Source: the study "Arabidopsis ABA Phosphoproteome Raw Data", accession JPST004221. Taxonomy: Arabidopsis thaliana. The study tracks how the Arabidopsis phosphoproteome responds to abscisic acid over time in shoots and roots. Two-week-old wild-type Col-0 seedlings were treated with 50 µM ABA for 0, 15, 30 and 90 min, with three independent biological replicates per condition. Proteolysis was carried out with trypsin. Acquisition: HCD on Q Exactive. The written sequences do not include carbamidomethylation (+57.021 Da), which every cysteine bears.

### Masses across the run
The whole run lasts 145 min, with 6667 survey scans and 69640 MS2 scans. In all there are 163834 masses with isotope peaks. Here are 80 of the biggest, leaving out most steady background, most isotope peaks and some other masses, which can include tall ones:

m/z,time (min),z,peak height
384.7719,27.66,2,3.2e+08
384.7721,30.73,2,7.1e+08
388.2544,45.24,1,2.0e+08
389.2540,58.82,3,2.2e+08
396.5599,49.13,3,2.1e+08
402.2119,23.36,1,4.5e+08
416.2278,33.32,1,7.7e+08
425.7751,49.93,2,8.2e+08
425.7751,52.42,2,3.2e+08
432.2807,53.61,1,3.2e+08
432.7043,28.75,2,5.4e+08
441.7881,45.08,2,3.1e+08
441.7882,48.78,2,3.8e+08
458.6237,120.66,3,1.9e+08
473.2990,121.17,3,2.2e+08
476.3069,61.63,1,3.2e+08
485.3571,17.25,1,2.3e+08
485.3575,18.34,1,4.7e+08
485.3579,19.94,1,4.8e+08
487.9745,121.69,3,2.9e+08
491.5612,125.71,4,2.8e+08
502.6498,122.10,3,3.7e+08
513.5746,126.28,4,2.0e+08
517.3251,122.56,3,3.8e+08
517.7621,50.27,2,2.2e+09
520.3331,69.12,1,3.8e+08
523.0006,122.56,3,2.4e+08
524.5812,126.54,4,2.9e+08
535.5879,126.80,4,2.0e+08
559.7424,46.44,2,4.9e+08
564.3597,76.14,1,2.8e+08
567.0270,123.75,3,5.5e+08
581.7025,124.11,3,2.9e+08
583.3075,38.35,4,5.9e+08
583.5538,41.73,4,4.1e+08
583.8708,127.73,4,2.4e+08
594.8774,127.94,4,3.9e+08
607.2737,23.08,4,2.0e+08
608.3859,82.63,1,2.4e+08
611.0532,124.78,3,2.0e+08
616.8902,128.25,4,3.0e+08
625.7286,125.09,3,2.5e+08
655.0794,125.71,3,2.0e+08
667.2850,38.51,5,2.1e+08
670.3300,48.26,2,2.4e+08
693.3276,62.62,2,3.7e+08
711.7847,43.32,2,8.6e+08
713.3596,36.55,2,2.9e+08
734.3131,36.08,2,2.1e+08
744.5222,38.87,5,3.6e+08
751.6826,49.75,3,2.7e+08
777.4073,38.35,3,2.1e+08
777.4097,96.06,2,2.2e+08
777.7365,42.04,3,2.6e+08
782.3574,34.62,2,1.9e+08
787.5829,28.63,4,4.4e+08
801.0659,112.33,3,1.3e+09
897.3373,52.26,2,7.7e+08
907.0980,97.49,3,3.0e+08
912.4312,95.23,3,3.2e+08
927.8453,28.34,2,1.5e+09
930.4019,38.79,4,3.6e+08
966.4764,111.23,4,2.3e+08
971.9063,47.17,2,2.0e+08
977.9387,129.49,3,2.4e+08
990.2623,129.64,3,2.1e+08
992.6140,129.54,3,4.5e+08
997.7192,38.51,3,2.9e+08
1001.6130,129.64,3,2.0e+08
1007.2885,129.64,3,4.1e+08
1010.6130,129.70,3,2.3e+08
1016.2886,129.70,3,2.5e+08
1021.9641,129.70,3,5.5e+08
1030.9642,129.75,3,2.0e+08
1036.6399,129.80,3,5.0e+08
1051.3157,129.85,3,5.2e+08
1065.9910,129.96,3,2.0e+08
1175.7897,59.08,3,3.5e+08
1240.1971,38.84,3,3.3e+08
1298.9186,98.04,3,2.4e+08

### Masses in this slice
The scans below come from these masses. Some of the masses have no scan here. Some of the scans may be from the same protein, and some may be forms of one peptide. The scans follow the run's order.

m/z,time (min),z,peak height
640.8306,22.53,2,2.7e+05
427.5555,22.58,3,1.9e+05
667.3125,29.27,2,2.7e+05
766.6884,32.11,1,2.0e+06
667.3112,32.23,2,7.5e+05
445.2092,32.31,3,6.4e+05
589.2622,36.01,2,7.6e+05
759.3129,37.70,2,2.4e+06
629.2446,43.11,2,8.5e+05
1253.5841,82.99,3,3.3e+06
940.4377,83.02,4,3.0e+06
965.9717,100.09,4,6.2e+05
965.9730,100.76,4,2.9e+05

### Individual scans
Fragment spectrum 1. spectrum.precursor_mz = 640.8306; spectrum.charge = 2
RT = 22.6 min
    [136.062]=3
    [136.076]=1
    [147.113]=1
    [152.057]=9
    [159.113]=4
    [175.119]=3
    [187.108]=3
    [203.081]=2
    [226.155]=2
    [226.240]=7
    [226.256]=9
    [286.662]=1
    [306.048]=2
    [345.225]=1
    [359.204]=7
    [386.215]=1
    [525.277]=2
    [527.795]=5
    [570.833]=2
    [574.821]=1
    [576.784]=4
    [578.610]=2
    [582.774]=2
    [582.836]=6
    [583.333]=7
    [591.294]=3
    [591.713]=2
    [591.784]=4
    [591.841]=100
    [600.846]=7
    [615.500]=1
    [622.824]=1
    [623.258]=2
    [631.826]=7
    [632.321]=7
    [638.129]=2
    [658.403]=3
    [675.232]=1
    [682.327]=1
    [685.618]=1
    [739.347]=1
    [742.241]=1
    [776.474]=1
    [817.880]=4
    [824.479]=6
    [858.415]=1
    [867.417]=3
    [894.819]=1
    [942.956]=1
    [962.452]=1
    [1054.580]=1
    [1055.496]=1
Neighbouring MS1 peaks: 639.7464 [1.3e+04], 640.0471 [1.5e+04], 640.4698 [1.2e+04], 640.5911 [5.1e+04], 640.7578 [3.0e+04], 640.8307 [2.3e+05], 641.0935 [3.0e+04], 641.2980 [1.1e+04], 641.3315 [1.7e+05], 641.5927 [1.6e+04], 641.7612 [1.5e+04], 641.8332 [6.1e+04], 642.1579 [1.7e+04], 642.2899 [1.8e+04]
ID: KPYLRPS[Phospho]PSR
ID confidence: 99%
Protein: Serine/Threonine-kinase, putative (DUF1639) (At4g20300, Q8L603)
Peaks accounted for: 136.076 -> Imm-Y, 175.119 -> y1, 226.155 -> b2, 359.204 -> y3, 525.277 -> y5-98, 527.795 -> y9-98(2+), 576.784 -> y9(2+), 591.841 -> precursor-98(2+), 623.258 -> y5, 631.826 -> precursor-18(2+), 632.321 -> precursor-17(2+), 658.403 -> b5, 824.479 -> b7-98, 1054.580 -> y9-98, 1055.496 -> y8

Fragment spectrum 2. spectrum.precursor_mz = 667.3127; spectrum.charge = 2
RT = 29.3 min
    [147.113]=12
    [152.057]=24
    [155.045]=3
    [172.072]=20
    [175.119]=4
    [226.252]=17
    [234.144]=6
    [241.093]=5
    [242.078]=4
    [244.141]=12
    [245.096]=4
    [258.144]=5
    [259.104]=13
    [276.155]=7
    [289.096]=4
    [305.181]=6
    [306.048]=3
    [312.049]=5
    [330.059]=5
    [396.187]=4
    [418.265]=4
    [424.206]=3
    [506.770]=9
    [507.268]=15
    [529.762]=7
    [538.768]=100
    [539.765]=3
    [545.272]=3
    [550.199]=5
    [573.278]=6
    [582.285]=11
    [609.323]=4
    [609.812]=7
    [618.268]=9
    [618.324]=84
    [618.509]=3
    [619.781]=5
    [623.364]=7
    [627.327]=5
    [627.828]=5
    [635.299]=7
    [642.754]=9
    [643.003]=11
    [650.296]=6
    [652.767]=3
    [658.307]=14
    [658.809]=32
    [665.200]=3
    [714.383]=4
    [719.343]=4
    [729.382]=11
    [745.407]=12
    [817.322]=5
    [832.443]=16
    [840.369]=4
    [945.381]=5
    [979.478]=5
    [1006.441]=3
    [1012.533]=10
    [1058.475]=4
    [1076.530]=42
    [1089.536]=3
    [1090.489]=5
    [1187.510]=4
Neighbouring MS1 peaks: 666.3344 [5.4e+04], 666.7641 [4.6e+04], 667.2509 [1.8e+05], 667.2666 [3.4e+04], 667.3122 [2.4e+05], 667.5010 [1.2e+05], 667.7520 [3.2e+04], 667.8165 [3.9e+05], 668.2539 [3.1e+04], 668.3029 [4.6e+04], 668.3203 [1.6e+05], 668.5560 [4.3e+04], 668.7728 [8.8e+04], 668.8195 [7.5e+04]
ID: RSPPS[Phospho]PDQIEK
ID confidence: 98%
Protein: Serine/Threonine-kinase, putative (DUF1639) (At4g20300, Q8L603)
Peaks accounted for: 147.113 -> y1, 244.141 -> b2, 258.144 -> y2-18, 276.155 -> y2, 424.206 -> b8-98(2+), 507.268 -> b5-98, 545.272 -> b10-98(2+), 618.324 -> precursor-98(2+), 658.307 -> precursor-18(2+), 658.809 -> precursor-17(2+), 719.343 -> b7-98, 729.382 -> y6, 817.322 -> b7, 945.381 -> b8, 1058.475 -> b9, 1089.536 -> b10-98, 1090.489 -> y9, 1187.510 -> b10

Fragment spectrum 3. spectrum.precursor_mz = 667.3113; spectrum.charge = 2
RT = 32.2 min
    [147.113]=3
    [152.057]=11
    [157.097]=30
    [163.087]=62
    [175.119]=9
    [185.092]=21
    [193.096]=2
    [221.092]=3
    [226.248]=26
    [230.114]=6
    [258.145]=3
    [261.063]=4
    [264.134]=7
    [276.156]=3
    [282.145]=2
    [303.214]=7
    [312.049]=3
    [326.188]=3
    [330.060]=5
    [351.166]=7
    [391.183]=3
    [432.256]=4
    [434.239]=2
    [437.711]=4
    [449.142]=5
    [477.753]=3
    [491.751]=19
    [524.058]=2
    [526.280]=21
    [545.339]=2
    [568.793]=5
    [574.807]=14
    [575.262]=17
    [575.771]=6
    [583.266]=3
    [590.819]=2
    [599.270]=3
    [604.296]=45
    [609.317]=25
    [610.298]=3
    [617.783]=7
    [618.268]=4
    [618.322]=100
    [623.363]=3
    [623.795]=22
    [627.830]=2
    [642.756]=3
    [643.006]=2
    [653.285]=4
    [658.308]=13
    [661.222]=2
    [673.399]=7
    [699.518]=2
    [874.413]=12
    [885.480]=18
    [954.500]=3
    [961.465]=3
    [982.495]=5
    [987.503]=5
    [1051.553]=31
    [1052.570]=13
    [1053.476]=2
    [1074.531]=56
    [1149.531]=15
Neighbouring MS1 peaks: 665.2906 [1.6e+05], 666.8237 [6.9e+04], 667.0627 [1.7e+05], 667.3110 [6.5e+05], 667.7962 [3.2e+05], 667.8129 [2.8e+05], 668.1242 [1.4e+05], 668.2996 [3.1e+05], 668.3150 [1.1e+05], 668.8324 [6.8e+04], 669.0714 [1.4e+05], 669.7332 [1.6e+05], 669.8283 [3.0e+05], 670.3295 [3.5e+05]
ID: SPPS[Phospho]PDQIEKR
ID confidence: 99%
Protein: Serine/Threonine-kinase, putative (DUF1639) (At4g20300, Q8L603)
Peaks accounted for: 157.097 -> a2, 175.119 -> y1, 185.092 -> b2, 258.145 -> int EK, 264.134 -> b3-18, 282.145 -> b3, 303.214 -> y2, 351.166 -> b4-98, 432.256 -> y3, 434.239 -> y7-18(2+), 449.142 -> b4, 477.753 -> y8-98(2+), 526.280 -> y9-98(2+), 545.339 -> y4, 574.807 -> y10-98(2+), 618.322 -> precursor-98(2+), 623.795 -> y10(2+), 658.308 -> precursor-18(2+), 661.222 -> b6, 673.399 -> y5, 885.480 -> y7, 954.500 -> y8-98, 1051.553 -> y9-98, 1149.531 -> y9

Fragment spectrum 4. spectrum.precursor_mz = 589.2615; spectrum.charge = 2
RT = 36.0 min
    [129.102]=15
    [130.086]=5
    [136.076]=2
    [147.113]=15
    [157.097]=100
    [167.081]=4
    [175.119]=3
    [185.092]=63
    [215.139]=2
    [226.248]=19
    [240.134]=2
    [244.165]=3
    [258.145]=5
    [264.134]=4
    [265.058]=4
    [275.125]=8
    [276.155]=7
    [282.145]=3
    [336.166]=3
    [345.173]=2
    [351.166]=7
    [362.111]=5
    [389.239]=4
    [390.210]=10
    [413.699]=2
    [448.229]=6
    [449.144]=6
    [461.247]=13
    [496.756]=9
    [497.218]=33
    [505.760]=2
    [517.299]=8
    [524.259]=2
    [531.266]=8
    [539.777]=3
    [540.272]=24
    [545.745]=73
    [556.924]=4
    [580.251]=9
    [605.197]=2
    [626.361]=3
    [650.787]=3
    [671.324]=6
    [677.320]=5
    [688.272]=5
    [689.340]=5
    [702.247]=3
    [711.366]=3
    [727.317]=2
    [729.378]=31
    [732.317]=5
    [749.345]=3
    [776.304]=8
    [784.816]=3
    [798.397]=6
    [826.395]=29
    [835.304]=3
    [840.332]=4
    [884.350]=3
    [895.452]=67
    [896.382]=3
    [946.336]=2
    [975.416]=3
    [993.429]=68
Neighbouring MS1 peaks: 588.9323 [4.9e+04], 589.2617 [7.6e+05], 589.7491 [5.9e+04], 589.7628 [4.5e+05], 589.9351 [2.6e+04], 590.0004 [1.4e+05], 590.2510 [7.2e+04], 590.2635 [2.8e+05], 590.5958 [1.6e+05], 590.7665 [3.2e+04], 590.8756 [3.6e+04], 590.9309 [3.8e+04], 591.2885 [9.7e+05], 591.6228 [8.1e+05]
Relative to scan 3, this peptide measures about 156.10 Da lighter. The peaks in common include scan 3's b2, b3 and b4. Shifted by that mass: that scan's y2 to 147.113 (y1 here), y3 to 276.155 (y2 here), y4 to 389.239 (y3 here), y5 to 517.299 (y4 here), y7 to 729.378 (y6 here).
ID: SPPS[Phospho]PDQIEK
ID confidence: 99%
Protein: Serine/Threonine-kinase, putative (DUF1639) (At4g20300, Q8L603)
Peaks accounted for: 129.102 -> y1-18, 130.086 -> y1-17, 147.113 -> y1, 157.097 -> a2, 167.081 -> b2-18, 185.092 -> b2, 258.145 -> y2-18, 264.134 -> b3-18, 265.058 -> int PS[Phospho], 276.155 -> y2, 282.145 -> b3, 351.166 -> b4-98, 362.111 -> int PPS[Phospho], 389.239 -> y3, 448.229 -> y8-98(2+), 449.144 -> b4, 496.756 -> y9-98(2+), 497.218 -> y8(2+), 517.299 -> y4, 540.272 -> precursor-98(2+), 545.745 -> y9(2+), 580.251 -> precursor-18(2+), 605.197 -> int PS[Phospho]PDQ, 702.247 -> int PPS[Phospho]PDQ, 711.366 -> y6-18, 729.378 -> y6, 798.397 -> y7-98, 884.350 -> b8-18, 895.452 -> y8-98, 896.382 -> y7, 975.416 -> y8-18, 993.429 -> y8

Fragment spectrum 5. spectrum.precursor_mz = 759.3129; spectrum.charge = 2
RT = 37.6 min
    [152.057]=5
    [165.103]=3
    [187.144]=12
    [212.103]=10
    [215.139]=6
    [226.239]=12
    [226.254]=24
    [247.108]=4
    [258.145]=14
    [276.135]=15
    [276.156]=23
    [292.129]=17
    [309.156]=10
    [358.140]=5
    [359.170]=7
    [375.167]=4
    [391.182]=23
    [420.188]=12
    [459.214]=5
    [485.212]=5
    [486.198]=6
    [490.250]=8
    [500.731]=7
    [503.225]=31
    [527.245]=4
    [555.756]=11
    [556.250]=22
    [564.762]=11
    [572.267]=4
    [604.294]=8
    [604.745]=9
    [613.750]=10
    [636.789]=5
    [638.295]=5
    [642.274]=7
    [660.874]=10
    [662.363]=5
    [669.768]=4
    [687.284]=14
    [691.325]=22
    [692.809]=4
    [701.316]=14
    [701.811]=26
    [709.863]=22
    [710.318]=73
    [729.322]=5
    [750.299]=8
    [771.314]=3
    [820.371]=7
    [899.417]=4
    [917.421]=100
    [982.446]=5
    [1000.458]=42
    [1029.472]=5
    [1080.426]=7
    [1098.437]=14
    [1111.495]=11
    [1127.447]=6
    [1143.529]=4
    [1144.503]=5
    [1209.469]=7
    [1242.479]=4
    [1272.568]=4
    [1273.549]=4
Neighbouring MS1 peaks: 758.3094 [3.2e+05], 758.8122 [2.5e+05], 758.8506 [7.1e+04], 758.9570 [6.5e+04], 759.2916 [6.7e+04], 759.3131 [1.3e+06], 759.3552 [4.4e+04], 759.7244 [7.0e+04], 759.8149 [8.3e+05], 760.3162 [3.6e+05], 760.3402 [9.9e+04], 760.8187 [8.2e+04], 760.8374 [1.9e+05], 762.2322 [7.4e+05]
ID: SGFQT[Phospho]PESNVDEK
ID confidence: 99%
Protein: Dbj|BAA91724.1 (Q9LT05)
Peaks accounted for: 258.145 -> y2-18, 276.135 -> int FQ, 276.156 -> y2, 292.129 -> b3, 391.182 -> y3, 420.188 -> b4, 459.214 -> y8(2+), 490.250 -> y4, 500.731 -> y9-98(2+), 503.225 -> b5-98, 527.245 -> int PESNV, 564.762 -> y10-98(2+), 604.294 -> y5, 604.745 -> y10-18(2+), 613.750 -> y10(2+), 638.295 -> y11-98(2+), 642.274 -> int PESNVD, 687.284 -> y11(2+), 691.325 -> y6, 710.318 -> precursor-98(2+), 729.322 -> b7-98, 820.371 -> y7, 899.417 -> y8-18, 917.421 -> y8, 1000.458 -> y9-98, 1029.472 -> b10-98, 1080.426 -> y9-18, 1098.437 -> y9, 1127.447 -> b10, 1209.469 -> y10-17, 1242.479 -> b11

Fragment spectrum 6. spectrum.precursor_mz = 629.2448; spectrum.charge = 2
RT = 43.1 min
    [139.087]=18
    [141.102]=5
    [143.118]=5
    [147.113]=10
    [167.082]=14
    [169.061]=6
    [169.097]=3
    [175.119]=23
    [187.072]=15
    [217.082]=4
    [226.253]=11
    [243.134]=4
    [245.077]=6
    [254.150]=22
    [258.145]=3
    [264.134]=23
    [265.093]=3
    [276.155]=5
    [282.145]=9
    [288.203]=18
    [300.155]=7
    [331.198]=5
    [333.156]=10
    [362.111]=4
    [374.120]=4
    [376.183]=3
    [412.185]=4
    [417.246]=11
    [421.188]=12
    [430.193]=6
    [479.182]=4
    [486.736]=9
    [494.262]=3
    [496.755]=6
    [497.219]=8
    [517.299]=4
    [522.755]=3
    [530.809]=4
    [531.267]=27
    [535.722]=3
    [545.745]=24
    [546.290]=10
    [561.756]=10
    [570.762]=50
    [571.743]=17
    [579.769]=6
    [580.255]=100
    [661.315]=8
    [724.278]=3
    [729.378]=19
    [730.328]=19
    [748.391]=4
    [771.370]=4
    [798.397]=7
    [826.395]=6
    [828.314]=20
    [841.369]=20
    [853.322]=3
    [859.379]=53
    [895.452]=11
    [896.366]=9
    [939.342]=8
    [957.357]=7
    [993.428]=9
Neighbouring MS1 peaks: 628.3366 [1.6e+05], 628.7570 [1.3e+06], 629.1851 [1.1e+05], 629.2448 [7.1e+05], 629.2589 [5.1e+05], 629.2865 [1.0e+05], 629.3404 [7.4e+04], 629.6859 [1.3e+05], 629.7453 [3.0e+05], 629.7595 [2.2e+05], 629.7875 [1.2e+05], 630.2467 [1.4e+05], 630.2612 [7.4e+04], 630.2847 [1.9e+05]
Against scan 4, this peptide measures about 79.97 Da heavier. The peaks in common include that scan's y1, y2, y4, y6, y8, y8(2+) and y9(2+). Moved by the same mass: scan 4's b3 to 362.111.
ID: S[Phospho]PPS[Phospho]PDQIEK
ID confidence: 99%
Protein: Serine/Threonine-kinase, putative (DUF1639) (At4g20300, Q8L603)
Peaks accounted for: 147.113 -> y1, 167.082 -> b2-98, 258.145 -> y2-18, 264.134 -> b3-98, 276.155 -> y2, 362.111 -> b3, 496.755 -> y9-98(2+), 497.219 -> y8(2+), 517.299 -> y4, 545.745 -> y9(2+), 580.255 -> precursor-98(2+), 729.378 -> y6, 798.397 -> y7-98, 895.452 -> y8-98, 993.428 -> y8
Apparently also in the isolation window: DEEINYYPSK, charge 2, m/z 629.29; its peaks: 245.077 -> b2, 331.198 -> y3, 374.120 -> b3, 494.262 -> y4, 771.370 -> y6

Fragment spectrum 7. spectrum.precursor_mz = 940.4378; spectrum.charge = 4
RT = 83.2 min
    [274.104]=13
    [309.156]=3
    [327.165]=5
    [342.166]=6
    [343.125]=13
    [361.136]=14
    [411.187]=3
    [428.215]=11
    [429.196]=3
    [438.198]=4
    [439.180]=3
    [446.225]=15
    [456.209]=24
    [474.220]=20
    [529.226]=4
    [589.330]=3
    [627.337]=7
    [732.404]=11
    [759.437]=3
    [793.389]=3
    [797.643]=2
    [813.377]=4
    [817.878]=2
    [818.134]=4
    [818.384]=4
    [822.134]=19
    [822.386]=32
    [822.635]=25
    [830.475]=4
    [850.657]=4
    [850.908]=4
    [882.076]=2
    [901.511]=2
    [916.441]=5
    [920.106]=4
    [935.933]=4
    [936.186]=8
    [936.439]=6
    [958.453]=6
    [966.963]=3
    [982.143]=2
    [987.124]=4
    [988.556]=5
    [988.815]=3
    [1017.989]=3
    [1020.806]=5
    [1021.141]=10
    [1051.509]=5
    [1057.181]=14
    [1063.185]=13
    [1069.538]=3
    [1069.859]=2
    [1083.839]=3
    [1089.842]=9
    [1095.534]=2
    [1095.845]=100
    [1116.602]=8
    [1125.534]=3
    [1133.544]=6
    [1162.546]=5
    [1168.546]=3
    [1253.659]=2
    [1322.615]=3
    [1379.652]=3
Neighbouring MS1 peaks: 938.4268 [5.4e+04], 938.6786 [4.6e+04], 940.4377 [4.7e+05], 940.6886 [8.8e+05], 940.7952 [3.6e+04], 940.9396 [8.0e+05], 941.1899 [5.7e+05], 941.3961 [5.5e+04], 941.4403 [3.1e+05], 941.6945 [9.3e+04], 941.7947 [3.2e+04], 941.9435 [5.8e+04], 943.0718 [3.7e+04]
ID: SGESLPQTSDLGNHSNTTTGGSS[Phospho]PLHQSAAGISLVDR
ID confidence: 70%
Other candidates: SGESLPQTSDLGNHSNTTTGGS[Phospho]SPLHQSAAGISLVDR (confidence 15%)
Protein: KRR-R motif-containing protein 1 (AT9943_LOCUS18663, A0A7G2F802)
Peaks accounted for, taking the likeliest candidate: 274.104 -> b3, 309.156 -> int PQT-18, 327.165 -> int PQT, 343.125 -> b4-18, 361.136 -> b4, 446.225 -> a5, 456.209 -> b5-18, 474.220 -> b5, 529.226 -> int PQTSD, 589.330 -> y5, 627.337 -> y12(2+), 732.404 -> y14(2+), 759.437 -> y7, 830.475 -> y8, 850.908 -> y16-17(2+), 882.076 -> y26(3+), 901.511 -> y9, 916.441 -> y18(2+), 935.933 -> precursor-18(4+), 936.186 -> precursor-17(4+), 936.439 -> precursor-17(4+)+i, 958.453 -> y19-17(2+), 966.963 -> y19(2+), 987.124 -> y29(3+), 1020.806 -> y30(3+), 1021.141 -> y30(3+)+i, 1095.845 -> y32(3+), 1116.602 -> y11, 1133.544 -> y33(3+), 1162.546 -> y34(3+), 1168.546 -> y23(2+), 1253.659 -> y12, 1322.615 -> y26(2+)

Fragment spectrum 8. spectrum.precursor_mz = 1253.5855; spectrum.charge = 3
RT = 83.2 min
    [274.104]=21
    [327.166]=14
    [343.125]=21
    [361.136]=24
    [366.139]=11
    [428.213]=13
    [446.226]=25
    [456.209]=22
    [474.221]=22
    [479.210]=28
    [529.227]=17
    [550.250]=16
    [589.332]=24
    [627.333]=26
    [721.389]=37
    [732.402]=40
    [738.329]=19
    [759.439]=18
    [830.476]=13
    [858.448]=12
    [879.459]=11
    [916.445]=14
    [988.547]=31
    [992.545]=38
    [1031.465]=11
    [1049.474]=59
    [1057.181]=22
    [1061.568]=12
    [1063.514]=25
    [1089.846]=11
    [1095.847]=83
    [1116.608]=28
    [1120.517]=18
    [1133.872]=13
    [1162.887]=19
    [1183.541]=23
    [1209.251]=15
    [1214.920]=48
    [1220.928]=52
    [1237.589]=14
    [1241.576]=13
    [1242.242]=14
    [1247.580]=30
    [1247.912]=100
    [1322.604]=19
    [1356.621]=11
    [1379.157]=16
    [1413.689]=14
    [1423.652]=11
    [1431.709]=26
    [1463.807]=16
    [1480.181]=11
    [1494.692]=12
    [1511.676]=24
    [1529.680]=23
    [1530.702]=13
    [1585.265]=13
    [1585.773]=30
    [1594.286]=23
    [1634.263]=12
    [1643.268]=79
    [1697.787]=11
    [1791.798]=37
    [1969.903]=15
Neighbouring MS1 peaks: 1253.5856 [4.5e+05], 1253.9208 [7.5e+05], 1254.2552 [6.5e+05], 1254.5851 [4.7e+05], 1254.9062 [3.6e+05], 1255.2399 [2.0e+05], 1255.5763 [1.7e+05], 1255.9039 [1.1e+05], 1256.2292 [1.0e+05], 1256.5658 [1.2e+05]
ID: SGESLPQTSDLGNHSNTTTGGSS[Phospho]PLHQSAAGISLVDR
ID confidence: 70%
Other candidates: SGESLPQTSDLGNHSNTTTGGS[Phospho]SPLHQSAAGISLVDR (confidence 10%)
Protein: KRR-R motif-containing protein 1 (AT9943_LOCUS18663, A0A7G2F802), if the peptide is right
Peaks accounted for, taking the likeliest candidate: 274.104 -> b3, 327.166 -> int PQT, 343.125 -> b4-18, 361.136 -> b4, 446.226 -> a5, 456.209 -> b5-18, 474.221 -> b5, 529.227 -> int PQTSD, 589.332 -> y5, 627.333 -> y12(2+), 732.402 -> y14(2+), 759.439 -> y7, 830.476 -> y8, 916.445 -> y18(2+), 988.547 -> y10, 1116.608 -> y11, 1220.928 -> precursor-98(3+), 1247.580 -> precursor-18(3+), 1247.912 -> precursor-17(3+), 1322.604 -> y26(2+), 1379.157 -> y27(2+), 1423.652 -> b14, 1463.807 -> y14, 1480.181 -> y29(2+), 1530.702 -> y30(2+), 1594.286 -> y32-98(2+), 1634.263 -> y32-18(2+), 1643.268 -> y32(2+)

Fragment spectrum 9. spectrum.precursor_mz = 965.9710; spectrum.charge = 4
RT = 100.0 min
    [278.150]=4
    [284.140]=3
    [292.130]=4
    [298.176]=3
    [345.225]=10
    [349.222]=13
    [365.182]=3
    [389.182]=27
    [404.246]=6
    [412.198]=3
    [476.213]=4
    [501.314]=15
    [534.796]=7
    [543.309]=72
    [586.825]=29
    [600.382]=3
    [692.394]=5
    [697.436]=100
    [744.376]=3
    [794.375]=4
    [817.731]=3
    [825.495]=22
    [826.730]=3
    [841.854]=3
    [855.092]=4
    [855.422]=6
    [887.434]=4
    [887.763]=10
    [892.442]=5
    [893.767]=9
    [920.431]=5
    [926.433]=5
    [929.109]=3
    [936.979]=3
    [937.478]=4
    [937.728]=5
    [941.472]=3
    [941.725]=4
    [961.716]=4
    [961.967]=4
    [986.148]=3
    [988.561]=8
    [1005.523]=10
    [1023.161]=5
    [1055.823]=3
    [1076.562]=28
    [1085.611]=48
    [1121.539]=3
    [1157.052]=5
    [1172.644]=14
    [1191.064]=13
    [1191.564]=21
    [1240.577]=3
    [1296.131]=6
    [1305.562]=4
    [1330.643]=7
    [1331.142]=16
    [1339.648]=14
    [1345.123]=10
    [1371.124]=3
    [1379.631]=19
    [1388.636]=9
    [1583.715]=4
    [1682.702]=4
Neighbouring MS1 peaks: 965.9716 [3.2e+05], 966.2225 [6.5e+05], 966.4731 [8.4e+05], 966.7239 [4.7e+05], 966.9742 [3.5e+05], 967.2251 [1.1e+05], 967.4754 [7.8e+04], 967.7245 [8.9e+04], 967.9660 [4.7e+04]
ID: LKETEYQLAPWQSDVNHSNAS[Phospho]PLSPYQPVGVGLR
ID confidence: 65%
Other candidates: LKETEYQLAPWQSDVNHS[Phospho]NASPLSPYQPVGVGLR (confidence 15%); LKETEYQLAPWQS[Phospho]DVNHSNASPLSPYQPVGVGLR (confidence 10%)
Protein: KRR-R motif-containing protein 1 (AT9943_LOCUS18663, A0A7G2F802)
Peaks accounted for, taking the likeliest candidate: 284.140 -> int PW, 292.130 -> int YQ, 298.176 -> int PLS, 345.225 -> y3, 349.222 -> y7(2+), 389.182 -> int PYQ, 412.198 -> int PWQ, 476.213 -> int SPYQ, 501.314 -> y5, 534.796 -> y10-17(2+), 543.309 -> y10(2+), 586.825 -> y11(2+), 600.382 -> y6, 697.436 -> y7, 744.376 -> b12(2+), 825.495 -> y8, 892.442 -> b7, 929.109 -> y25(3+), 941.472 -> precursor-98(4+), 941.725 -> precursor-98(4+)+i, 961.716 -> precursor-17(4+), 961.967 -> precursor-17(4+)+i, 988.561 -> y9, 1005.523 -> b8, 1076.562 -> b9, 1085.611 -> y10, 1172.644 -> y11, 1191.064 -> b21-98(2+), 1191.564 -> b21-98(2+)+i, 1296.131 -> b23-98(2+), 1339.648 -> b24-98(2+), 1345.123 -> b23(2+), 1379.631 -> b24-18(2+), 1388.636 -> b24(2+)

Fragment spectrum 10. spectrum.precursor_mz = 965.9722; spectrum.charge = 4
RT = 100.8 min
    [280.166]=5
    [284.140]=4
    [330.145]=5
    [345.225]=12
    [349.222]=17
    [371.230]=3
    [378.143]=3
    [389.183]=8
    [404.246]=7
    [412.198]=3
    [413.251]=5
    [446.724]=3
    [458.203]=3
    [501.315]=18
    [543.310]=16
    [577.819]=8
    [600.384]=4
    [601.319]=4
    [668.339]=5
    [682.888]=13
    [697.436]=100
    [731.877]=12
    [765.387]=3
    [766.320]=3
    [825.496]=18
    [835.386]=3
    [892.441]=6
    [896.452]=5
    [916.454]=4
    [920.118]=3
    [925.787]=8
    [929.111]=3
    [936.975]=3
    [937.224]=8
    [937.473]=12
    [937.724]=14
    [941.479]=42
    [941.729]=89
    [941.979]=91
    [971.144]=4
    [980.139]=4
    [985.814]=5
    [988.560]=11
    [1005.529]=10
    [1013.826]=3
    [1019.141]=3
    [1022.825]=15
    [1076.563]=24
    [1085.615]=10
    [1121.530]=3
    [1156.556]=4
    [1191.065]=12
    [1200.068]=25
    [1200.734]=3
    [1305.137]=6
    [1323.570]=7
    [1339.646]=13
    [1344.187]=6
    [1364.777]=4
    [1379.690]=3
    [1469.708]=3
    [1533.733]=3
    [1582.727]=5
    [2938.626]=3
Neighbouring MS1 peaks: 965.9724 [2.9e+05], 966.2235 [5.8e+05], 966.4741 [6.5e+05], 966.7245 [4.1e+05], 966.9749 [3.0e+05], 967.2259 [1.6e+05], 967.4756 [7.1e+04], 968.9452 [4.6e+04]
ID: LKETEYQLAPWQSDVNHSNASPLS[Phospho]PYQPVGVGLR
ID confidence: 90%
Protein: KRR-R motif-containing protein 1 (AT9943_LOCUS18663, A0A7G2F802)
Peaks accounted for: 284.140 -> int PW, 345.225 -> y3, 349.222 -> y7(2+), 371.230 -> b3, 378.143 -> int PLS[Phospho], 389.183 -> int PYQ, 412.198 -> int PWQ, 413.251 -> y8(2+), 446.724 -> b7(2+), 501.315 -> y5, 543.310 -> y10(2+), 577.819 -> y11-98(2+), 600.384 -> y6, 601.319 -> b5, 682.888 -> y13-98(2+), 697.436 -> y7, 731.877 -> y13(2+), 766.320 -> int PLS[Phospho]PYQ, 825.496 -> y8, 892.441 -> b7, 929.111 -> y25(3+), 941.479 -> precursor-98(4+), 941.729 -> precursor-98(4+)+i, 941.979 -> precursor-98(4+)+2i, 988.560 -> y9, 1005.529 -> b8, 1076.563 -> b9, 1085.615 -> y10, 1156.556 -> b20(2+), 1191.065 -> b21-18(2+), 1200.068 -> b21(2+), 1305.137 -> b23(2+), 1339.646 -> b24-98(2+), 1364.777 -> y13-98, 1379.690 -> y26-98(2+), 1469.708 -> b26-98(2+), 1533.733 -> b27-98(2+), 1582.727 -> b27(2+)

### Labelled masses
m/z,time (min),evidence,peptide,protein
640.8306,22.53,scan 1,KPYLRPS[Phospho]PSR,"Serine/Threonine-kinase, putative (DUF1639) (Q8L603)"
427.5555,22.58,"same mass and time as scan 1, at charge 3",KPYLRPS[Phospho]PSR,"Serine/Threonine-kinase, putative (DUF1639) (Q8L603)"
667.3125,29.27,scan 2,RSPPS[Phospho]PDQIEK,"Serine/Threonine-kinase, putative (DUF1639) (Q8L603)"
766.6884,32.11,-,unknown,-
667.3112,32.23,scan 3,SPPS[Phospho]PDQIEKR,"Serine/Threonine-kinase, putative (DUF1639) (Q8L603)"
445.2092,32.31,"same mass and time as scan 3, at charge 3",SPPS[Phospho]PDQIEKR,"Serine/Threonine-kinase, putative (DUF1639) (Q8L603)"
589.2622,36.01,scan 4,SPPS[Phospho]PDQIEK,"Serine/Threonine-kinase, putative (DUF1639) (Q8L603)"
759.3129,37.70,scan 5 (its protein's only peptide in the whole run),SGFQT[Phospho]PESNVDEK,Dbj|BAA91724.1 (Q9LT05) (rests on one peptide)
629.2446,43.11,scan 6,S[Phospho]PPS[Phospho]PDQIEK,"Serine/Threonine-kinase, putative (DUF1639) (Q8L603)"
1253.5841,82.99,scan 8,SGESLPQTSDLGNHSNTTTGGSS[Phospho]PLHQSAAGISLVDR (uncertain),"KRR-R motif-containing protein 1 (A0A7G2F802), if the peptide is right"
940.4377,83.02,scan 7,SGESLPQTSDLGNHSNTTTGGSS[Phospho]PLHQSAAGISLVDR (site uncertain),KRR-R motif-containing protein 1 (A0A7G2F802)
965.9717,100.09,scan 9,LKETEYQLAPWQSDVNHSNAS[Phospho]PLSPYQPVGVGLR (site uncertain),KRR-R motif-containing protein 1 (A0A7G2F802)
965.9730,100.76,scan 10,LKETEYQLAPWQSDVNHSNASPLS[Phospho]PYQPVGVGLR,KRR-R motif-containing protein 1 (A0A7G2F802)

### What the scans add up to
- Scans 1, 2, 3, 4 and 6: 4 peptides of Serine/Threonine-kinase, putative (DUF1639) (At4g20300, Q8L603). These scans cover residues 20-29 and 210-221 of its 352 residues.
- Scans 7, 9 and 10: 2 peptides of KRR-R motif-containing protein 1 (AT9943_LOCUS18663, A0A7G2F802). These scans cover residues 1124-1160 and 1402-1435 of its 1776 residues. Scan 8 may belong here too.